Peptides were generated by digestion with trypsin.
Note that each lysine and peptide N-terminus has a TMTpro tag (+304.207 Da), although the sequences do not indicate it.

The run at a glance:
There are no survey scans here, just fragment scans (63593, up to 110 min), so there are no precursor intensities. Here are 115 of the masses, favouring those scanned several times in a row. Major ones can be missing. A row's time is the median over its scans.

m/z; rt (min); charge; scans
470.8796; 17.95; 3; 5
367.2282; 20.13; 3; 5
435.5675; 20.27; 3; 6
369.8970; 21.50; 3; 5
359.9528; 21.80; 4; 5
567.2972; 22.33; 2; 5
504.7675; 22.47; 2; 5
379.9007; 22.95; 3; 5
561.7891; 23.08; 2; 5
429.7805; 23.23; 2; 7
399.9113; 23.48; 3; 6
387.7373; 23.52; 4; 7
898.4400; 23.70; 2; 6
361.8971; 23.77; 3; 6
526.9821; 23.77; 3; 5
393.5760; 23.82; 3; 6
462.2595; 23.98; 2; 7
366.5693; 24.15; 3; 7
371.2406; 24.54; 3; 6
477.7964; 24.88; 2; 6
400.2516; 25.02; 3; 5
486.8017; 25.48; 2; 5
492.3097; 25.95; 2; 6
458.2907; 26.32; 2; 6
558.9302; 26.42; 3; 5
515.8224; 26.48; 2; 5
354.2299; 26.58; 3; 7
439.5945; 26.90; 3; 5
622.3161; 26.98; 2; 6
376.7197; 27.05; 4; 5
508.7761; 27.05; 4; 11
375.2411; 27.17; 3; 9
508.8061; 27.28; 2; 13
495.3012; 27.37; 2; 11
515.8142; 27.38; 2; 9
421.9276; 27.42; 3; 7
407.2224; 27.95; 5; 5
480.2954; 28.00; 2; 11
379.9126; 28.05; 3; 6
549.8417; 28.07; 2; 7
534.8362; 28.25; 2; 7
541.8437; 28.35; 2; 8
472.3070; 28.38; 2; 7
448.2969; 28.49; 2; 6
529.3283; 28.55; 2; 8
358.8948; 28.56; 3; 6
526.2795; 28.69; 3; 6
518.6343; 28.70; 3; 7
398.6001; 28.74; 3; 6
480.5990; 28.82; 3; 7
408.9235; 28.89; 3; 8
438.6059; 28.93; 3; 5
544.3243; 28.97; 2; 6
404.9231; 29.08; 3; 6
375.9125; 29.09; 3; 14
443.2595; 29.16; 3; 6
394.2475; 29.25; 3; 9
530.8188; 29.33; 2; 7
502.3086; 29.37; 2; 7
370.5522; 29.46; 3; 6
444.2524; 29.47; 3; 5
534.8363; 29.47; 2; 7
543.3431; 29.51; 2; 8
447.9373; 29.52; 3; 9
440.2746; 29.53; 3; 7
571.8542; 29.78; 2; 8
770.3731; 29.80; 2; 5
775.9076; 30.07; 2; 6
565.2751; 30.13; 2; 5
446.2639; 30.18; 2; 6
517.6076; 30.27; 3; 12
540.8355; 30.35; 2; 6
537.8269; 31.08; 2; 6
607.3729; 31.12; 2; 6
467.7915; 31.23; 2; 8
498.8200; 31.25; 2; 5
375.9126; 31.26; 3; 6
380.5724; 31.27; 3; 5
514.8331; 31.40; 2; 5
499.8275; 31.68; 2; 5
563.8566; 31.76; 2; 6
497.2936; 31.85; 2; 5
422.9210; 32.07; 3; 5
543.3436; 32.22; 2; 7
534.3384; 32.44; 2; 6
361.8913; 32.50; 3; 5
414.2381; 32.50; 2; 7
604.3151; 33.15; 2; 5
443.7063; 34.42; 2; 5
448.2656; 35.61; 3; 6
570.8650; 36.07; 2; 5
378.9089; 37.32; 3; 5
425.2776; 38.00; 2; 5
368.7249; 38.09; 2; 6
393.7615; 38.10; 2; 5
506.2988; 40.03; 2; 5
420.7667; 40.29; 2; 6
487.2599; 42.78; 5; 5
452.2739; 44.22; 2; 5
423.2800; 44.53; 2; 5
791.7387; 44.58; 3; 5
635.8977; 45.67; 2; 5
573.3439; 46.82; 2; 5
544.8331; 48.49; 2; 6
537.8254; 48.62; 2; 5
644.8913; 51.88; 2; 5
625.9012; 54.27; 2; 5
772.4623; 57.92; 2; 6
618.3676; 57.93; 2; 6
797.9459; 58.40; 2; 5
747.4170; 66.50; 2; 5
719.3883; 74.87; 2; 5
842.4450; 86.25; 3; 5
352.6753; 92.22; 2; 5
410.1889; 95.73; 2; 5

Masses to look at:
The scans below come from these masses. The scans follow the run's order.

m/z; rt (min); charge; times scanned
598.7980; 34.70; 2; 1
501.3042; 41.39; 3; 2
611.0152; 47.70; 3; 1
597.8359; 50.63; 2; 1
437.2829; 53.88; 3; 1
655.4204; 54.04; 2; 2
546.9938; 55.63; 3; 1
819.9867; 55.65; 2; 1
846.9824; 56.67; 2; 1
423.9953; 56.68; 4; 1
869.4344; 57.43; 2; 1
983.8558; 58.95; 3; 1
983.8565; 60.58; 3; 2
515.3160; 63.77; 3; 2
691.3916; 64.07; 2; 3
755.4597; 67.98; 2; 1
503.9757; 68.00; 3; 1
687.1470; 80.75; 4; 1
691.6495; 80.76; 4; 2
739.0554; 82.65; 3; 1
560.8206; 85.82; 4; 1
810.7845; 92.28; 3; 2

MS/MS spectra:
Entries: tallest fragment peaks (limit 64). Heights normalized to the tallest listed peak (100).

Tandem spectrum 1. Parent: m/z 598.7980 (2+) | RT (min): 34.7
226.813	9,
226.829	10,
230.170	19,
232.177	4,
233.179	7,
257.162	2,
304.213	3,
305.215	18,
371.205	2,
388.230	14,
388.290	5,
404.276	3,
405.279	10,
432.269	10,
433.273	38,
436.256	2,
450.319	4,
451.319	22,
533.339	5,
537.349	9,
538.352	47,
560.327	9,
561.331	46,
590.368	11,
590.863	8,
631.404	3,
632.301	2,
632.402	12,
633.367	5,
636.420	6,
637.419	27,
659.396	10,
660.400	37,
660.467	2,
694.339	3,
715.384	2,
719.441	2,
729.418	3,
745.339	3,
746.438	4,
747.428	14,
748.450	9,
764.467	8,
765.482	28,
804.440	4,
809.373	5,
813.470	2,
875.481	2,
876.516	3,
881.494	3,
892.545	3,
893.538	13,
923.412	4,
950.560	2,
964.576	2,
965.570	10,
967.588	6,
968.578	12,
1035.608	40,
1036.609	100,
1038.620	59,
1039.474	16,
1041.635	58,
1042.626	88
Annotation: 257.16 [y2-17]; 305.22 [cleaved tag]; 371.21 [y3-17]; 388.23 [y3]; 436.26 [b1]; 632.30 [y5]; 694.34 [b3]; 809.37 [b4]; 923.41 [b5]
Top candidate: MEEDNVR [90%]

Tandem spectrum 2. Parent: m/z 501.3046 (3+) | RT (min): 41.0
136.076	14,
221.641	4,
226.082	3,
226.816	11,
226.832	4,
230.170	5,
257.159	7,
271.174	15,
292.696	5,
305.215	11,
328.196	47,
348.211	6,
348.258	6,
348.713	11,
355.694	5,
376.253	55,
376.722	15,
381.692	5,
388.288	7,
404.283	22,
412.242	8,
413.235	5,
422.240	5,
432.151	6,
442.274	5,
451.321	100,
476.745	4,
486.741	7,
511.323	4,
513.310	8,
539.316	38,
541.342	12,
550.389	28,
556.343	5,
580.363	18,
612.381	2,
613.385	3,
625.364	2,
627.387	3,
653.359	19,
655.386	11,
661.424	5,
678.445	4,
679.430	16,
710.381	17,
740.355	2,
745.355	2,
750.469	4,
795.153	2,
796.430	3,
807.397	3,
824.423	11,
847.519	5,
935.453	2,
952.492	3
Annotation: 271.17 [b2(2+)]; 305.22 [cleaved tag]; 328.20 [b3(2+)]; 376.72 [b4(2+)]; 404.28 [b1]; 412.24 [b5(2+)]; 451.32 [y1]; 541.34 [b2]; 580.36 [y2]; 627.39 [a3]; 655.39 [b3]; 661.42 [y3-18]; 679.43 [y3]; 750.47 [y4]; 847.52 [y5]
Top candidate: VHNPAVEK [99%]
Probably mixed in: AYNGNQVK (3+), giving 539.32 [b2]; 550.39 [y2]; 653.36 [b3]; 678.45 [y3]; 710.38 [b4]; 824.42 [b5]

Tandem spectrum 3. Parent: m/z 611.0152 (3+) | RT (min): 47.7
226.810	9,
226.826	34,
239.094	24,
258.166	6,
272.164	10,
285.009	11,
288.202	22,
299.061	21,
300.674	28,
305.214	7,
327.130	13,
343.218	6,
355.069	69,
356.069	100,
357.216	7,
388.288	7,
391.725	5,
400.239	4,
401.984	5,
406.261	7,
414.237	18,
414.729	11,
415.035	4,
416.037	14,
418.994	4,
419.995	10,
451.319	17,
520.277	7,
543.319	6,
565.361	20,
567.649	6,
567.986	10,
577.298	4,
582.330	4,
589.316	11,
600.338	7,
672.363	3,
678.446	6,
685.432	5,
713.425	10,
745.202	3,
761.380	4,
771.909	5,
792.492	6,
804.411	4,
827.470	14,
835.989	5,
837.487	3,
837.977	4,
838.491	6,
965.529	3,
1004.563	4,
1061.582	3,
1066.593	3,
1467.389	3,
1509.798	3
Annotation: 272.16 [b2(2+)]; 300.67 [b3(2+)]; 305.21 [cleaved tag]; 327.13 [NPN[Deamidated] internal]; 357.22 [b4(2+)]; 406.26 [b1]; 414.24 [b5(2+)]; 451.32 [y1]; 520.28 [b7(2+)]; 543.32 [b2]; 565.36 [y2]; 577.30 [b8(2+)]; 582.33 [b3-18]; 600.34 [b3]; 678.45 [y3]; 685.43 [a4]; 713.43 [b4]; 792.49 [y4]; 827.47 [b5]; 1004.56 [y6]
Top candidate: THGLNPN[Deamidated]NLNK [95%]

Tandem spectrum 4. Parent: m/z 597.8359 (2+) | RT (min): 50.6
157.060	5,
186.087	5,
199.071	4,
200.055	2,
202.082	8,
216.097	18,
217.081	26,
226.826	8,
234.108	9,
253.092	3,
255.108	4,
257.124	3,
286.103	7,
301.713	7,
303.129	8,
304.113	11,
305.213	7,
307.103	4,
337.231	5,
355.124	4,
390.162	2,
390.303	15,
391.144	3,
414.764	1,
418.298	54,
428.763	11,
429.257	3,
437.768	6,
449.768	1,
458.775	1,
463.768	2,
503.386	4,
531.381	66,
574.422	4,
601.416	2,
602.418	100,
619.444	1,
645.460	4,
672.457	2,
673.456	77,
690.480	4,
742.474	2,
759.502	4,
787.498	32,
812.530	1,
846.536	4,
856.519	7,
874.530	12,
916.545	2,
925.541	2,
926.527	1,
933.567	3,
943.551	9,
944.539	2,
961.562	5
Annotation: 186.09 [AN internal]; 202.08 [NS internal]; 216.10 [y2-18]; 217.08 [y2-17]; 234.11 [y2]; 257.12 [AAN internal]; 303.13 [y3-18]; 304.11 [y3-17]; 305.21 [cleaved tag]; 390.16 [y4-18]; 390.30 [a1]; 391.14 [y4-17]; 418.30 [b1]; 503.39 [a2]; 531.38 [b2]; 574.42 [a3]; 602.42 [b3]; 645.46 [a4]; 673.46 [b4]; 759.50 [a5]; 787.50 [b5]; 846.54 [a6]; 856.52 [b6-18]; 874.53 [b6]; 933.57 [a7]; 943.55 [b7-18]; 944.54 [b7-17]; 961.56 [b7]
Top candidate: IIAANSSNT [99%]

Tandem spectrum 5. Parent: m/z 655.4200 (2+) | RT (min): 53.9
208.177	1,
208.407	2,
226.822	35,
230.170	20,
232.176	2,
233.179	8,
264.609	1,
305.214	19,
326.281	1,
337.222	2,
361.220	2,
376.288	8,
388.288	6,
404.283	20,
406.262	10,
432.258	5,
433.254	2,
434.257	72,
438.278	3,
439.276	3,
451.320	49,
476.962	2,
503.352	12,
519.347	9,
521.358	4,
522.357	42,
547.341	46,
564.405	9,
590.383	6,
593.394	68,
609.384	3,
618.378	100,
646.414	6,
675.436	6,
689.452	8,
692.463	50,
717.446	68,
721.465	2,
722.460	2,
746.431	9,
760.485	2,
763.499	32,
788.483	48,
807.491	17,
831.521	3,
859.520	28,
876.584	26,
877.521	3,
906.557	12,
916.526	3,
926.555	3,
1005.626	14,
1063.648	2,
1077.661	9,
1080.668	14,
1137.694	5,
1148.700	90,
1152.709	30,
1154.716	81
Annotation: 305.21 [cleaved tag]; 406.26 [a1]; 434.26 [b1]; 451.32 [y1]; 519.35 [a2]; 522.36 [y2]; 547.34 [b2]; 590.38 [a3]; 593.39 [y3]; 618.38 [b3]; 646.41 [prec-18(2+)]; 675.44 [y4-17]; 689.45 [a4]; 692.46 [y4]; 717.45 [b4]; 760.49 [a5]; 763.50 [y5]; 788.48 [b5]; 831.52 [a6]; 859.52 [b6]; 876.58 [y6]
Top candidate: EIAVAAK [99%]

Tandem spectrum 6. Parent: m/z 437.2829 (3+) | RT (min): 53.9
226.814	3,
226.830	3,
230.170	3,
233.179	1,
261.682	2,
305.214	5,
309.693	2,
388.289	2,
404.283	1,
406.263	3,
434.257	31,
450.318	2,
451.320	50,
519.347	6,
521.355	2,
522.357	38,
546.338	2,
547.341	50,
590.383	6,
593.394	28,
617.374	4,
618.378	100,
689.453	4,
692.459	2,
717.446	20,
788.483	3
The same neutral mass as scan 5, in a different charge state and at about the same time. Recurring here: scan 5's b2, b3, b4, b5, y1, y2, y3 and y4.
Annotation: 261.68 [y2(2+)]; 305.21 [cleaved tag]; 406.26 [a1]; 434.26 [b1]; 451.32 [y1]; 519.35 [a2]; 522.36 [y2]; 547.34 [b2]; 590.38 [a3]; 593.39 [y3]; 618.38 [b3]; 689.45 [a4]; 692.46 [y4]; 717.45 [b4]; 788.48 [b5]
Top candidate: EIAVAAK [99%]

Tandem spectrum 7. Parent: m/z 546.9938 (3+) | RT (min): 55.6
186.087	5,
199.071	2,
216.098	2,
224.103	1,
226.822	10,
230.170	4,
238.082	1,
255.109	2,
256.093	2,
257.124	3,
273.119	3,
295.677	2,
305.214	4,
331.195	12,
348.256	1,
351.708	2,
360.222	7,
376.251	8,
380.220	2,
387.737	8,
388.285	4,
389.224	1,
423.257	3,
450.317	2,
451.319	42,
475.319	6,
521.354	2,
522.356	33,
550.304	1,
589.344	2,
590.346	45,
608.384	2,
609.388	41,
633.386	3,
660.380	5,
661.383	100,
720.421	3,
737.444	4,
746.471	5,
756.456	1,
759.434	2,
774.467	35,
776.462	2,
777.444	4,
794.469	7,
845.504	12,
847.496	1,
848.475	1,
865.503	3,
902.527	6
Annotation: 186.09 [GQ internal]; 216.10 [QS internal]; 255.11 [GQS-18 internal]; 257.12 [AGQ internal]; 273.12 [GQS internal]; 305.21 [cleaved tag]; 348.26 [a1]; 360.22 [y4-18(2+)]; 376.25 [b1]; 389.22 [y5-17(2+)]; 451.32 [y1]; 475.32 [b2]; 522.36 [y2]; 590.35 [b3]; 609.39 [y3]; 633.39 [a4]; 661.38 [b4]; 720.42 [y4-17]; 737.44 [y4]; 746.47 [a5]; 756.46 [b5-18]; 774.47 [b5]; 776.46 [y5-18]; 777.44 [y5-17]; 794.47 [y5]; 845.50 [b6]; 847.50 [y6-18]; 848.48 [y6-17]; 865.50 [y6]; 902.53 [b7]
Top candidate: AVDALAGQSAK [99%]

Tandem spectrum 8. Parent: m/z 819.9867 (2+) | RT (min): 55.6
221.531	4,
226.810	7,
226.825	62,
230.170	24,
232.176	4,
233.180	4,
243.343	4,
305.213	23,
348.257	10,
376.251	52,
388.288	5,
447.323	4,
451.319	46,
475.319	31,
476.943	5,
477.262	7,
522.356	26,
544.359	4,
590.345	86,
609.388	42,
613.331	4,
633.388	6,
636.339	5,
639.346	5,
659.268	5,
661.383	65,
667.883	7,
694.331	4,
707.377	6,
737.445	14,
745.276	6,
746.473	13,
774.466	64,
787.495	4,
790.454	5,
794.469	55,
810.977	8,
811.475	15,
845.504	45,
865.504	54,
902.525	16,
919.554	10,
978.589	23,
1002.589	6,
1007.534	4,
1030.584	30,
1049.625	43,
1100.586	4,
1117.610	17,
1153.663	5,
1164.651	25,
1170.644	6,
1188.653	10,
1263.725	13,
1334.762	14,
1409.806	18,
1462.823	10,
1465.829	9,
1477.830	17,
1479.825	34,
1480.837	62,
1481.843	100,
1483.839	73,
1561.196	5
The same neutral mass as scan 7, in a different charge state and at about the same time. Recurring here: scan 7's b6, b7, y1, y2, y3, y4, y5 and y6.
Annotation: 305.21 [cleaved tag]; 348.26 [a1]; 376.25 [b1]; 447.32 [a2]; 451.32 [y1]; 475.32 [b2]; 522.36 [y2]; 590.35 [b3]; 609.39 [y3]; 633.39 [a4]; 661.38 [b4]; 737.45 [y4]; 746.47 [a5]; 774.47 [b5]; 794.47 [y5]; 810.98 [prec-18(2+)]; 811.48 [prec-17(2+)]; 845.50 [b6]; 865.50 [y6]; 902.53 [b7]; 978.59 [y7]; 1002.59 [a8]; 1030.58 [b8]; 1049.63 [y8]; 1100.59 [b9-17]; 1117.61 [b9]; 1164.65 [y9]; 1170.64 [b10-18]; 1188.65 [b10]; 1263.73 [y10]
Top candidate: AVDALAGQSAK [99%]

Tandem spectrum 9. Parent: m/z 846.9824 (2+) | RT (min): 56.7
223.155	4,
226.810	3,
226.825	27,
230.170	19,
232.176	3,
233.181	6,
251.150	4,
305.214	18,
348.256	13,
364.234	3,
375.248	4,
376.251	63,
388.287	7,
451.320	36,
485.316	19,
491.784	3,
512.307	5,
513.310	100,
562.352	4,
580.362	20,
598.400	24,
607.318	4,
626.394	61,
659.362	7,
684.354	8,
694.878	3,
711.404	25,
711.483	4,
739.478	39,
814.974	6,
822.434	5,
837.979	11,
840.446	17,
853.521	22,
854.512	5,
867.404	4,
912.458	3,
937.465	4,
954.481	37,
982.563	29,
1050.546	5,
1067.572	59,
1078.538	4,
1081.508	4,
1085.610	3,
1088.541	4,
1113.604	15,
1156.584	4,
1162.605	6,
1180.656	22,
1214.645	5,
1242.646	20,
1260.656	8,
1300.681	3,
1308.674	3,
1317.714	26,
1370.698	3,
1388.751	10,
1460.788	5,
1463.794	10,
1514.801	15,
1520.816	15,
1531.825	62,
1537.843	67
Annotation: 223.16 [HI-28 internal]; 251.15 [HI internal]; 305.21 [cleaved tag]; 348.26 [a1]; 364.23 [HIL internal]; 376.25 [b1]; 451.32 [y1]; 485.32 [a2]; 491.78 [b6(2+)]; 513.31 [b2]; 562.35 [y2-18]; 580.36 [y2]; 598.40 [a3]; 626.39 [b3]; 659.36 [y8(2+)]; 711.40 [y3]; 711.48 [a4]; 739.48 [b4]; 822.43 [y4-18]; 837.98 [prec-18(2+)]; 840.45 [y4]; 853.52 [b5]; 937.47 [y5-17]; 954.48 [y5]; 982.56 [b6]; 1050.55 [y6-17]; 1067.57 [y6]; 1085.61 [a7]; 1113.60 [b7]; 1180.66 [y7]; 1214.65 [a8]; 1242.65 [b8]; 1300.68 [y8-17]; 1317.71 [y8]
Top candidate: AHILNEMEK [99%]

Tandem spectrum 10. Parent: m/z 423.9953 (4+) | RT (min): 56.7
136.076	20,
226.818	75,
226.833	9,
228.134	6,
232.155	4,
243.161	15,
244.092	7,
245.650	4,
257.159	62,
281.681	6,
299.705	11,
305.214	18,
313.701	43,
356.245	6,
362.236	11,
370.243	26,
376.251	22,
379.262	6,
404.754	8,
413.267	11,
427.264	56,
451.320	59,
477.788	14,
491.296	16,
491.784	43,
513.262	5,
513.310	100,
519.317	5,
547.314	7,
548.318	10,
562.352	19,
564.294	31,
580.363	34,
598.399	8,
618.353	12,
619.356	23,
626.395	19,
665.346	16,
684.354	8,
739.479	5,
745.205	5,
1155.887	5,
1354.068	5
The same neutral mass as scan 9, at another charge and at about the same time. Recurring here: scan 9's b1, b2, b3, b4, b6(2+), y1 and y2.
Annotation: 228.13 [LN internal]; 244.09 [NE internal]; 257.16 [b2(2+)]; 281.68 [y2-18(2+)]; 305.21 [cleaved tag]; 313.70 [b3(2+)]; 370.24 [b4(2+)]; 376.25 [b1]; 427.26 [b5(2+)]; 451.32 [y1]; 491.78 [b6(2+)]; 513.31 [b2]; 562.35 [y2-18]; 580.36 [y2]; 598.40 [a3]; 626.40 [b3]; 739.48 [b4]
Top candidate: AHILNEMEK [99%]

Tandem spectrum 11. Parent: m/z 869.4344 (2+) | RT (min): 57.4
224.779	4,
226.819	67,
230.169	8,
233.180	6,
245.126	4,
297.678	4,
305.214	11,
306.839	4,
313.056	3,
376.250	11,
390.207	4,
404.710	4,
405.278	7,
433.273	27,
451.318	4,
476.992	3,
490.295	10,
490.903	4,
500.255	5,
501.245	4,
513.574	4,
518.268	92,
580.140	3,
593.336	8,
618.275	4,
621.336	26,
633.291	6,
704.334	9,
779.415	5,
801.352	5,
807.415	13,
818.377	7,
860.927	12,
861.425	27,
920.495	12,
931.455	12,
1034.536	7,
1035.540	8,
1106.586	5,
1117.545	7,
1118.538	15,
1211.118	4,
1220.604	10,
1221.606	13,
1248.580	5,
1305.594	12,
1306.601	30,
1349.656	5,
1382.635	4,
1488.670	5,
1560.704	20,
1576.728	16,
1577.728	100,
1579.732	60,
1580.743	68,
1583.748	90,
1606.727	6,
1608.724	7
Annotation: 245.13 [y2-17]; 305.21 [cleaved tag]; 390.21 [y3]; 405.28 [a1]; 433.27 [b1]; 490.30 [b2]; 500.26 [y4-18]; 501.25 [y4-17]; 518.27 [y4]; 593.34 [a3]; 621.34 [b3]; 633.29 [y5]; 704.33 [y6]; 779.42 [a4]; 801.35 [y7-17]; 807.42 [b4]; 818.38 [y7]; 860.93 [prec-17(2+)]; 920.50 [b5]; 931.46 [y8]; 1034.54 [b6]; 1035.54 [b6+i]; 1117.55 [y9]; 1220.60 [b8]; 1221.61 [b8+i]; 1248.58 [y10]; 1305.59 [y11]
Top candidate: QGMWLNADQQSR [99%]

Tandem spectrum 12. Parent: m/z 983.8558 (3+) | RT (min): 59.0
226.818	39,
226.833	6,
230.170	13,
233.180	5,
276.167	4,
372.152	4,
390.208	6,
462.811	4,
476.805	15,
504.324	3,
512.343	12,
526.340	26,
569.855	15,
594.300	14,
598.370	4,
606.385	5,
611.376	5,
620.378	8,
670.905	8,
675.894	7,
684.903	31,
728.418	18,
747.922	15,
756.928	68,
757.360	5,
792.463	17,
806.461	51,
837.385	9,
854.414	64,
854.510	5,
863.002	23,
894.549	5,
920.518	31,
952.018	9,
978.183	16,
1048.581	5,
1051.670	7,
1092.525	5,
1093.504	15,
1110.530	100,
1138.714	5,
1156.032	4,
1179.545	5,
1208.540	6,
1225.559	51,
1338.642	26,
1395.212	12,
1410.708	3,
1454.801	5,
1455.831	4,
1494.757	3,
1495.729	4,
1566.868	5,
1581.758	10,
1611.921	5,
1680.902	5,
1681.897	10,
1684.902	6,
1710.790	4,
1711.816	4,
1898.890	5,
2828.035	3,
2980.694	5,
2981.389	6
Annotation: 276.17 [y2]; 372.15 [N[Deamidated]QQ internal]; 390.21 [y3]; 476.81 [b4(2+)]; 526.34 [b5(2+)]; 569.86 [b6(2+)]; 594.30 [y5]; 611.38 [b7-18(2+)]; 620.38 [b7(2+)]; 675.89 [b8-18(2+)]; 684.90 [b8(2+)]; 728.42 [b9(2+)]; 747.92 [b10-18(2+)]; 756.93 [b10(2+)]; 757.36 [y6]; 806.46 [b11(2+)]; 837.39 [y7-17]; 854.41 [y7]; 863.00 [b12(2+)]; 920.52 [b13(2+)]; 978.18 [prec-17(3+)]; 1048.58 [b15(2+)]; 1051.67 [b5]; 1092.53 [y9-18]; 1093.50 [y9-17]; 1110.53 [y9]; 1138.71 [b6]; 1208.54 [y10-17]; 1225.56 [y10]; 1338.64 [y11]; 1455.83 [b9]; 1581.76 [y14]; 1611.92 [b11]; 1710.79 [y15]; 1898.89 [y17]
Top candidate: GKGTVSTESGVLN[Deamidated]QQPYGFNTR [99%]

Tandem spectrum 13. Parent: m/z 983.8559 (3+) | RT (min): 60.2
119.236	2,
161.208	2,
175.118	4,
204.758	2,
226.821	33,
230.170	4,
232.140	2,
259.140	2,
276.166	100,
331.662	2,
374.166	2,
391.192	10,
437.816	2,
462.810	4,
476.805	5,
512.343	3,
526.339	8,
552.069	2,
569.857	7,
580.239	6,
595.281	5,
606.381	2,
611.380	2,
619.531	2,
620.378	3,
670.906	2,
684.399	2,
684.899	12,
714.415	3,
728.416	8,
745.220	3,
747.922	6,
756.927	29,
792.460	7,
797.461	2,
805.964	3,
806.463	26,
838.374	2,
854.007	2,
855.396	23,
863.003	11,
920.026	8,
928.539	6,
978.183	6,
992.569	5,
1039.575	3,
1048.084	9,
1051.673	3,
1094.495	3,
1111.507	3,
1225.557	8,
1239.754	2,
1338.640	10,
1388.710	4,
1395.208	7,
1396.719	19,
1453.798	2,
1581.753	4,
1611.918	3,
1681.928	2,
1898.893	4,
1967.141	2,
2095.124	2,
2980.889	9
Same precursor as scan 12. A modification may sit on another residue here, which would move the fragments between the two sites. Shared peaks include that scan's b11, b11(2+), b12(2+), y2, y10, y11, y14 and y17.
Annotation: 175.12 [y1]; 259.14 [y2-17]; 276.17 [y2]; 374.17 [y3-17]; 391.19 [y3]; 476.81 [b4(2+)]; 526.34 [b5(2+)]; 569.86 [b6(2+)]; 580.24 [PYGFN[Deamidated] internal]; 595.28 [y5]; 611.38 [b7-18(2+)]; 620.38 [b7(2+)]; 684.90 [b8(2+)]; 728.42 [b9(2+)]; 747.92 [b10-18(2+)]; 756.93 [b10(2+)]; 797.46 [b11-18(2+)]; 806.46 [b11(2+)]; 838.37 [y7-17]; 855.40 [y7]; 863.00 [b12(2+)]; 920.03 [b13(2+)]; 978.18 [prec-17(3+)]; 1039.58 [b15-17(2+)]; 1048.08 [b15(2+)]; 1051.67 [b5]; 1094.50 [y9-17]; 1111.51 [y9]; 1225.56 [y10]; 1239.75 [b7]; 1338.64 [y11]; 1581.75 [y14]; 1611.92 [b11]; 1898.89 [y17]
Top candidate: GKGTVSTESGVLNQQPYGFN[Deamidated]TR [99%]

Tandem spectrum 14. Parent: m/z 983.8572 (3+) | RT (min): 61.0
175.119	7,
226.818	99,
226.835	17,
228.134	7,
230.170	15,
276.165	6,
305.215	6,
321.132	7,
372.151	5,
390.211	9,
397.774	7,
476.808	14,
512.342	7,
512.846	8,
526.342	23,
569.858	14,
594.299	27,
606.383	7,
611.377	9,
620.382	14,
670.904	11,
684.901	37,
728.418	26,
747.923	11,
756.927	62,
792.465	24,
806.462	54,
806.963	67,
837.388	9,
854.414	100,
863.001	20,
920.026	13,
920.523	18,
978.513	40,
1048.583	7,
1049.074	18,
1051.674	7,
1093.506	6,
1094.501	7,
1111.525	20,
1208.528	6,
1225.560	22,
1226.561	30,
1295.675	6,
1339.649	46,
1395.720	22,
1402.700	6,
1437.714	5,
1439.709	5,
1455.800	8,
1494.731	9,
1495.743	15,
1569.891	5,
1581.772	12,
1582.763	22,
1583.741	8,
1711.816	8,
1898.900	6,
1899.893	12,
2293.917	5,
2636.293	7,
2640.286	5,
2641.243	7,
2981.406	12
Same precursor as scan 13. A modification may sit on another residue here, which would move the fragments between the two sites. The peaks in common include that scan's b12(2+), b13(2+), y1, y2, y9, y10, y14 and y17.
Annotation: 175.12 [y1]; 228.13 [LN internal]; 276.17 [y2]; 305.22 [cleaved tag]; 372.15 [NQQ[Deamidated] internal]; 390.21 [y3]; 397.77 [b2(2+)]; 476.81 [b4(2+)]; 526.34 [b5(2+)]; 569.86 [b6(2+)]; 594.30 [y5]; 611.38 [b7-18(2+)]; 620.38 [b7(2+)]; 684.90 [b8(2+)]; 728.42 [b9(2+)]; 747.92 [b10-18(2+)]; 756.93 [b10(2+)]; 806.46 [b11(2+)]; 806.96 [b11(2+)+i]; 837.39 [y7-17]; 854.41 [y7]; 863.00 [b12(2+)]; 920.03 [b13(2+)]; 920.52 [b13(2+)+i]; 1048.58 [b15(2+)]; 1051.67 [b5]; 1093.51 [y9-18]; 1094.50 [y9-17]; 1111.53 [y9]; 1208.53 [y10-17]; 1225.56 [y10]; 1226.56 [y10+i]; 1437.71 [y12]; 1494.73 [y13]; 1495.74 [y13+i]; 1581.77 [y14]; 1898.90 [y17]; 1899.89 [y17+i]
Top candidate: GKGTVSTESGVLNQQ[Deamidated]PYGFNTR [80%] / GKGTVSTESGVLNQ[Deamidated]QPYGFNTR [20%]
These differ only in where the modification sits.

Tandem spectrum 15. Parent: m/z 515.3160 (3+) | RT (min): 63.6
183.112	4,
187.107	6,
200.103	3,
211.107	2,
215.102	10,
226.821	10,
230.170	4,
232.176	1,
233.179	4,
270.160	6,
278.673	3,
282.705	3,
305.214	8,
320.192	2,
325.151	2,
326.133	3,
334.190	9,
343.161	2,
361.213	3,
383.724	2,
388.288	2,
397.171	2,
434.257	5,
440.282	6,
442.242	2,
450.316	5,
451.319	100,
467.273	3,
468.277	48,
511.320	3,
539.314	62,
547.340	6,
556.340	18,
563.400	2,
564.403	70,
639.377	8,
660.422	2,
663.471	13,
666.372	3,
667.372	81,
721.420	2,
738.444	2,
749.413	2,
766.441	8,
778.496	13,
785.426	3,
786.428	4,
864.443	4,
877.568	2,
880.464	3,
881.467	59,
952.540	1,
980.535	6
Annotation: 187.11 [VD-28 internal]; 200.10 [AQ internal]; 215.10 [VD internal]; 282.71 [y2(2+)]; 305.21 [cleaved tag]; 343.16 [QVD internal]; 440.28 [a1]; 451.32 [y1]; 468.28 [b1]; 511.32 [a2]; 539.31 [b2]; 564.40 [y2]; 639.38 [a3]; 663.47 [y3]; 667.37 [b3]; 738.44 [a4]; 749.41 [b4-17]; 766.44 [b4]; 778.50 [y4]; 864.44 [b5-17]; 877.57 [y5]; 881.47 [b5]; 952.54 [a6]; 980.54 [b6]
Top candidate: YAQVDVIK [99%]

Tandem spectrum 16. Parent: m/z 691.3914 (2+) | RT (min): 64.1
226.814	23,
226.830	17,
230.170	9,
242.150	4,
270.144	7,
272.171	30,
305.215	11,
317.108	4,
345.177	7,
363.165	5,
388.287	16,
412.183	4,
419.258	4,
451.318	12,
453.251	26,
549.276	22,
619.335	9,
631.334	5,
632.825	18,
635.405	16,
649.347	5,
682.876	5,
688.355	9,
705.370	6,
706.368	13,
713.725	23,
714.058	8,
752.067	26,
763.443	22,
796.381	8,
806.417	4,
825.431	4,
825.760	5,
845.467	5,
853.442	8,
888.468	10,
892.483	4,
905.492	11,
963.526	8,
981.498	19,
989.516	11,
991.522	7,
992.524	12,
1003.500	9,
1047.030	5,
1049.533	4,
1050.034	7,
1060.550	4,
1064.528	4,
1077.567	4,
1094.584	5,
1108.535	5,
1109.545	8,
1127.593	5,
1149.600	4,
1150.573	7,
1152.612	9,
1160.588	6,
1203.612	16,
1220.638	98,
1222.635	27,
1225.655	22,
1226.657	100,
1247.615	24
Annotation: 305.22 [cleaved tag]; 419.26 [b1]; 682.88 [prec-17(2+)]; 892.48 [y7]; 963.53 [y8]; 1077.57 [b7-17]; 1094.58 [b7]
Top candidate: NAYELQALR [30%] / NAEYLQALR [10%] / something else [60%]
The peaks leave doubt about the order of one residue pair.

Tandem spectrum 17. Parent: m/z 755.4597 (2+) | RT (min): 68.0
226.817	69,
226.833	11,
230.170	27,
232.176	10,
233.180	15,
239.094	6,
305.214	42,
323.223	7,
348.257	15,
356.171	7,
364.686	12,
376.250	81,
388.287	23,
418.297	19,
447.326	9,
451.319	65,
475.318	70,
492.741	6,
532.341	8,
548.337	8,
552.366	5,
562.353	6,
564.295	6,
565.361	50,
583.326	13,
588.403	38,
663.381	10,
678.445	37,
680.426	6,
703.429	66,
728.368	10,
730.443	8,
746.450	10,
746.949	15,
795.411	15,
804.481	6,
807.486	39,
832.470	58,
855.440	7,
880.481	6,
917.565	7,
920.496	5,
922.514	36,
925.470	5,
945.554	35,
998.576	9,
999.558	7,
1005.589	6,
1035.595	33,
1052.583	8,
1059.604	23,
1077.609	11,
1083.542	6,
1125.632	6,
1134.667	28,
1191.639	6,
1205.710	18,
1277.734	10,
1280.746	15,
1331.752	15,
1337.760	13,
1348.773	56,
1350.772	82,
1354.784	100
Annotation: 305.21 [cleaved tag]; 348.26 [a1]; 376.25 [b1]; 447.33 [a2]; 451.32 [y1]; 475.32 [b2]; 548.34 [y2-17]; 565.36 [y2]; 588.40 [b3]; 678.45 [y3]; 703.43 [b4]; 746.45 [prec-18(2+)]; 746.95 [prec-17(2+)]; 804.48 [a5]; 807.49 [y4]; 832.47 [b5]; 917.57 [a6]; 922.51 [y5]; 945.55 [b6]; 1035.60 [y6]; 1059.60 [b7]; 1134.67 [y7]
Top candidate: AVLDELNK [99%]

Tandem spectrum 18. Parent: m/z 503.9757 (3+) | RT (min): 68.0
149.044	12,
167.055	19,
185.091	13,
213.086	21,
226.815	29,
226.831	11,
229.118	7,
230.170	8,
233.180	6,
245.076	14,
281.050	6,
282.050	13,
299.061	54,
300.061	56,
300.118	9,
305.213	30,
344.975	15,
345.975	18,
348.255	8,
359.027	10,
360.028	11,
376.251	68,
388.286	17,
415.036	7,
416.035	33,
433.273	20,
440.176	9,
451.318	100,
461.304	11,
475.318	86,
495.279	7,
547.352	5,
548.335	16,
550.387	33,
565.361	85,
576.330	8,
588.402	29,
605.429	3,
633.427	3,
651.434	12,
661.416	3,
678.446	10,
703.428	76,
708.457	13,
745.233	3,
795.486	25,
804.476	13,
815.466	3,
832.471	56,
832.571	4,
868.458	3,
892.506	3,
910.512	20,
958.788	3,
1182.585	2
Same neutral mass as scan 17, in a different charge state and at about the same time. Shared peaks include that scan's b1, b2, b3, b4, b5, y1, y2 and y3.
Annotation: 229.12 [LD internal]; 245.08 [DE internal]; 305.21 [cleaved tag]; 348.26 [a1]; 376.25 [b1]; 451.32 [y1]; 475.32 [b2]; 547.35 [y2-18]; 548.34 [y2-17]; 565.36 [y2]; 588.40 [b3]; 661.42 [y3-17]; 678.45 [y3]; 703.43 [b4]; 804.48 [a5]; 832.47 [b5]
Top candidate: AVLDELNK [99%]

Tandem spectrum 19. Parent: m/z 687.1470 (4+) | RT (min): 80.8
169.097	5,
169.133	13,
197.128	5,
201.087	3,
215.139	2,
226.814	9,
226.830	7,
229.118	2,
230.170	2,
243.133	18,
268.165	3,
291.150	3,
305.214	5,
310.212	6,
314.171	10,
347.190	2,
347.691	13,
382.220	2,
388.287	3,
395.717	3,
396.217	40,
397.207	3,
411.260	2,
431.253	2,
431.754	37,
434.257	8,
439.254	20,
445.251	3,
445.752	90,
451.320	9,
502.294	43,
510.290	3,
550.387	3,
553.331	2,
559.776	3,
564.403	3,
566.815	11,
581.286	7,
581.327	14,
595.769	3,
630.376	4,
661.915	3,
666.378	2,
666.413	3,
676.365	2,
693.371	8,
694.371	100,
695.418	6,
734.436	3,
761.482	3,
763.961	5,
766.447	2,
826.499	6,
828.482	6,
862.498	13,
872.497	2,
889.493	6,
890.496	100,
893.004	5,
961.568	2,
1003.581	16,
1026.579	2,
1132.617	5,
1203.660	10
Annotation: 305.21 [cleaved tag]; 434.26 [b1]; 451.32 [y1]; 550.39 [y2]; 553.33 [a2]; 581.33 [b2]; 661.92 [y6(2+)]; 666.41 [a3]; 761.48 [y4]; 763.96 [y8(2+)]; 828.48 [y9(2+)]; 862.50 [b5]; 893.00 [y10(2+)]; 961.57 [b6]; 1026.58 [y13(2+)]
Top candidate: EFIPAVEEGFKEQT[Dehydrated]VK [30%] / EFIPAVEEGFKE[Dehydrated]QTVK [5%] / something else [65%]
These differ only in where the modification sits.

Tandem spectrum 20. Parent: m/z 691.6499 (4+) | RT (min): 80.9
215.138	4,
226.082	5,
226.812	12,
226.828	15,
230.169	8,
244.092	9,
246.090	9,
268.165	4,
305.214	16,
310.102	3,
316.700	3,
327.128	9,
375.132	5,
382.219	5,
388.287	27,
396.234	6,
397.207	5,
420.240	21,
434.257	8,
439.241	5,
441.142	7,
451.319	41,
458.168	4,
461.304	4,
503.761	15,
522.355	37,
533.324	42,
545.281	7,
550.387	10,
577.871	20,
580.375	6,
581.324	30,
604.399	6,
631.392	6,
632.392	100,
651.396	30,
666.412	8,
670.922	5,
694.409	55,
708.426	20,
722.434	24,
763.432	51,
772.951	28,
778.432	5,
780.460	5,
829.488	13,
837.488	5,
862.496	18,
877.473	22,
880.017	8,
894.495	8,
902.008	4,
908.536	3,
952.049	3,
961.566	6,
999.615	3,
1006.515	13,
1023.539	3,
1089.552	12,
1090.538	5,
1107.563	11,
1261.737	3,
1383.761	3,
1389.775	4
Annotation: 268.17 [PAV internal]; 305.21 [cleaved tag]; 397.21 [PAVE internal]; 434.26 [b1]; 451.32 [y1]; 550.39 [y2]; 581.32 [b2]; 666.41 [a3]; 670.92 [y6(2+)]; 694.41 [b3]; 837.49 [y9(2+)]; 862.50 [b5]; 902.01 [y10(2+)]; 908.54 [y5]; 961.57 [b6]
Top candidate: EFIPAVEEGFKEQTVK [99%]

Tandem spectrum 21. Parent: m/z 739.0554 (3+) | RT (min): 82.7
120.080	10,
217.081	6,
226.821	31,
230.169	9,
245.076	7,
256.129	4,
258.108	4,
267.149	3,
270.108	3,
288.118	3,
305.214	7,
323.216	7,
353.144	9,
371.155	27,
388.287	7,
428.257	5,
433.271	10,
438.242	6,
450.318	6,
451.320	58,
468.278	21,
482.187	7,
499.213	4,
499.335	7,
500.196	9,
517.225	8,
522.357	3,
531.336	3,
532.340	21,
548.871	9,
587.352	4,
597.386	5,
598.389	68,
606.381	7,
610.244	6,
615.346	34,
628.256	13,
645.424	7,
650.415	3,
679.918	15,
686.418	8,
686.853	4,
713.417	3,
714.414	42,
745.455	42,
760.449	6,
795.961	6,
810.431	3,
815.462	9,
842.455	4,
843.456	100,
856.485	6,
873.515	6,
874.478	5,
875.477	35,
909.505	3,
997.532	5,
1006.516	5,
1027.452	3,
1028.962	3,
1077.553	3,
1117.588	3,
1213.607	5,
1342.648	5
Annotation: 120.08 [imm(F)]; 217.08 [TD internal]; 245.08 [DE internal]; 256.13 [PGT internal]; 258.11 [EQ internal]; 305.21 [cleaved tag]; 371.16 [PGTD internal]; 451.32 [y1]; 468.28 [b1]; 500.20 [PGTDE internal]; 587.35 [a2]; 598.39 [y2]; 615.35 [b2]; 628.26 [PGTDEQ internal]; 686.42 [a3]; 686.85 [y9(2+)]; 714.41 [b3]; 745.46 [y3]; 815.46 [a4]; 843.46 [b4]; 856.49 [y4-17]; 873.52 [y4]; 997.53 [b6]; 1117.59 [y6]; 1213.61 [b8]; 1342.65 [b9]
Top candidate: YFVEPGTDEQFFK [99%]

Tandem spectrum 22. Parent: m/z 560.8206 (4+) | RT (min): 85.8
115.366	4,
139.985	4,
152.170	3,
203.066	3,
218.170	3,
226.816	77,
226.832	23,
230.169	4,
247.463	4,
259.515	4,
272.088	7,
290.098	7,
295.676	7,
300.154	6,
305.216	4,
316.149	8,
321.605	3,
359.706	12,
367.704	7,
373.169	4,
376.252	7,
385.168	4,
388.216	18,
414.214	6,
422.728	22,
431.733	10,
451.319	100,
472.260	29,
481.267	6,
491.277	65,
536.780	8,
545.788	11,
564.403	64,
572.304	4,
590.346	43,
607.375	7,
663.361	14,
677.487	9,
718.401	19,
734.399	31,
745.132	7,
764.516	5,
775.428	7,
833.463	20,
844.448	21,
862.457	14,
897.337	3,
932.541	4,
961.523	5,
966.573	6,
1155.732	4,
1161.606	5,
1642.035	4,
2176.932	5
Annotation: 203.07 [SD internal]; 272.09 [SDS-18 internal]; 290.10 [SDS internal]; 300.15 [VEA internal]; 305.22 [cleaved tag]; 316.15 [SVE internal]; 373.17 [GSVE internal]; 376.25 [b1]; 451.32 [y1]; 491.28 [b2]; 564.40 [y2]; 590.35 [b3]; 677.49 [y3]; 718.40 [b4]; 764.52 [y4]; 775.43 [b5]; 844.45 [b6-18]; 862.46 [b6]; 961.52 [b7]; 966.57 [y6]; 1161.61 [b9]
Top candidate: ADVQGSVEAISDSLLK [99%]

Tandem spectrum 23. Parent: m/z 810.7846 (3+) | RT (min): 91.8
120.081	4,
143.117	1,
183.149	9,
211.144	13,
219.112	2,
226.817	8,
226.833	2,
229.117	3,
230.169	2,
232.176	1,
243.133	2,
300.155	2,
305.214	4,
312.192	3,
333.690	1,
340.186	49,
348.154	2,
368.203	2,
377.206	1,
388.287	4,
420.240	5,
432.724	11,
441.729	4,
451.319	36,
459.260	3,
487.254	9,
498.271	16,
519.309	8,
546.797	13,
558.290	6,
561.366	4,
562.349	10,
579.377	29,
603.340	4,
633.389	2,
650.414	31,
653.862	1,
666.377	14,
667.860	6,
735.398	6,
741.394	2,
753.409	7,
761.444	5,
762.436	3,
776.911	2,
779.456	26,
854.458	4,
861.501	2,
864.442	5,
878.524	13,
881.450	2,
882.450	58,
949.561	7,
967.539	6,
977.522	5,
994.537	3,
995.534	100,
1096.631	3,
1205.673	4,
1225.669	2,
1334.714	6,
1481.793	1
Annotation: 120.08 [imm(F)]; 183.15 [LP-28 internal]; 211.14 [LP internal]; 219.11 [FA internal]; 229.12 [VE internal]; 243.13 [EL internal]; 300.16 [AVE internal]; 305.21 [cleaved tag]; 340.19 [ELP internal]; 348.15 [EFA internal]; 420.24 [b1]; 451.32 [y1]; 487.25 [PLEF internal]; 519.31 [b2]; 558.29 [PLEFA internal]; 561.37 [y2-18]; 562.35 [y2-17]; 579.38 [y2]; 633.39 [y3-17]; 650.41 [y3]; 666.38 [b3]; 735.40 [b4-18]; 753.41 [b4]; 761.44 [y4-18]; 762.44 [y4-17]; 779.46 [y4]; 854.46 [a5]; 861.50 [y5-17]; 864.44 [b5-18]; 878.52 [y5]; 882.45 [b5]; 949.56 [y6]; 967.54 [a6]; 977.52 [b6-18]; 995.53 [b6]; 1096.63 [y7]; 1205.67 [b8]; 1225.67 [y8]; 1334.71 [b9]; 1481.79 [b10]
Top candidate: DVFSELPLEFAVEAQK [99%]

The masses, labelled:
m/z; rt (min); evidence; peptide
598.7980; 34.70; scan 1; MEEDNVR
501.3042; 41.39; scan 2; VHNPAVEK
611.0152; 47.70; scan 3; THGLNPN[Deamidated]NLNK
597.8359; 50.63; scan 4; IIAANSSNT
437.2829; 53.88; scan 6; EIAVAAK
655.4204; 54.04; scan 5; EIAVAAK
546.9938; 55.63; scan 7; AVDALAGQSAK
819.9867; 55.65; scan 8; AVDALAGQSAK
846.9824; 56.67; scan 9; AHILNEMEK
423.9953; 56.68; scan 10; AHILNEMEK
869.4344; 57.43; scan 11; QGMWLNADQQSR
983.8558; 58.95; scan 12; GKGTVSTESGVLN[Deamidated]QQPYGFNTR
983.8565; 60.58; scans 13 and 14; GKGTVSTESGVLNQQPYGFN[Deamidated]TR
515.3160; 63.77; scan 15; YAQVDVIK
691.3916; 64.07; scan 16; NAYELQALR (only a guess)
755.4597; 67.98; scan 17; AVLDELNK
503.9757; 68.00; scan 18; AVLDELNK
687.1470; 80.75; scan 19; EFIPAVEEGFKEQT[Dehydrated]VK (only a guess)
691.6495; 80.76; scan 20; EFIPAVEEGFKEQTVK
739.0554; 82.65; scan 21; YFVEPGTDEQFFK
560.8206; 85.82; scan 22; ADVQGSVEAISDSLLK
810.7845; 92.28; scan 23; DVFSELPLEFAVEAQK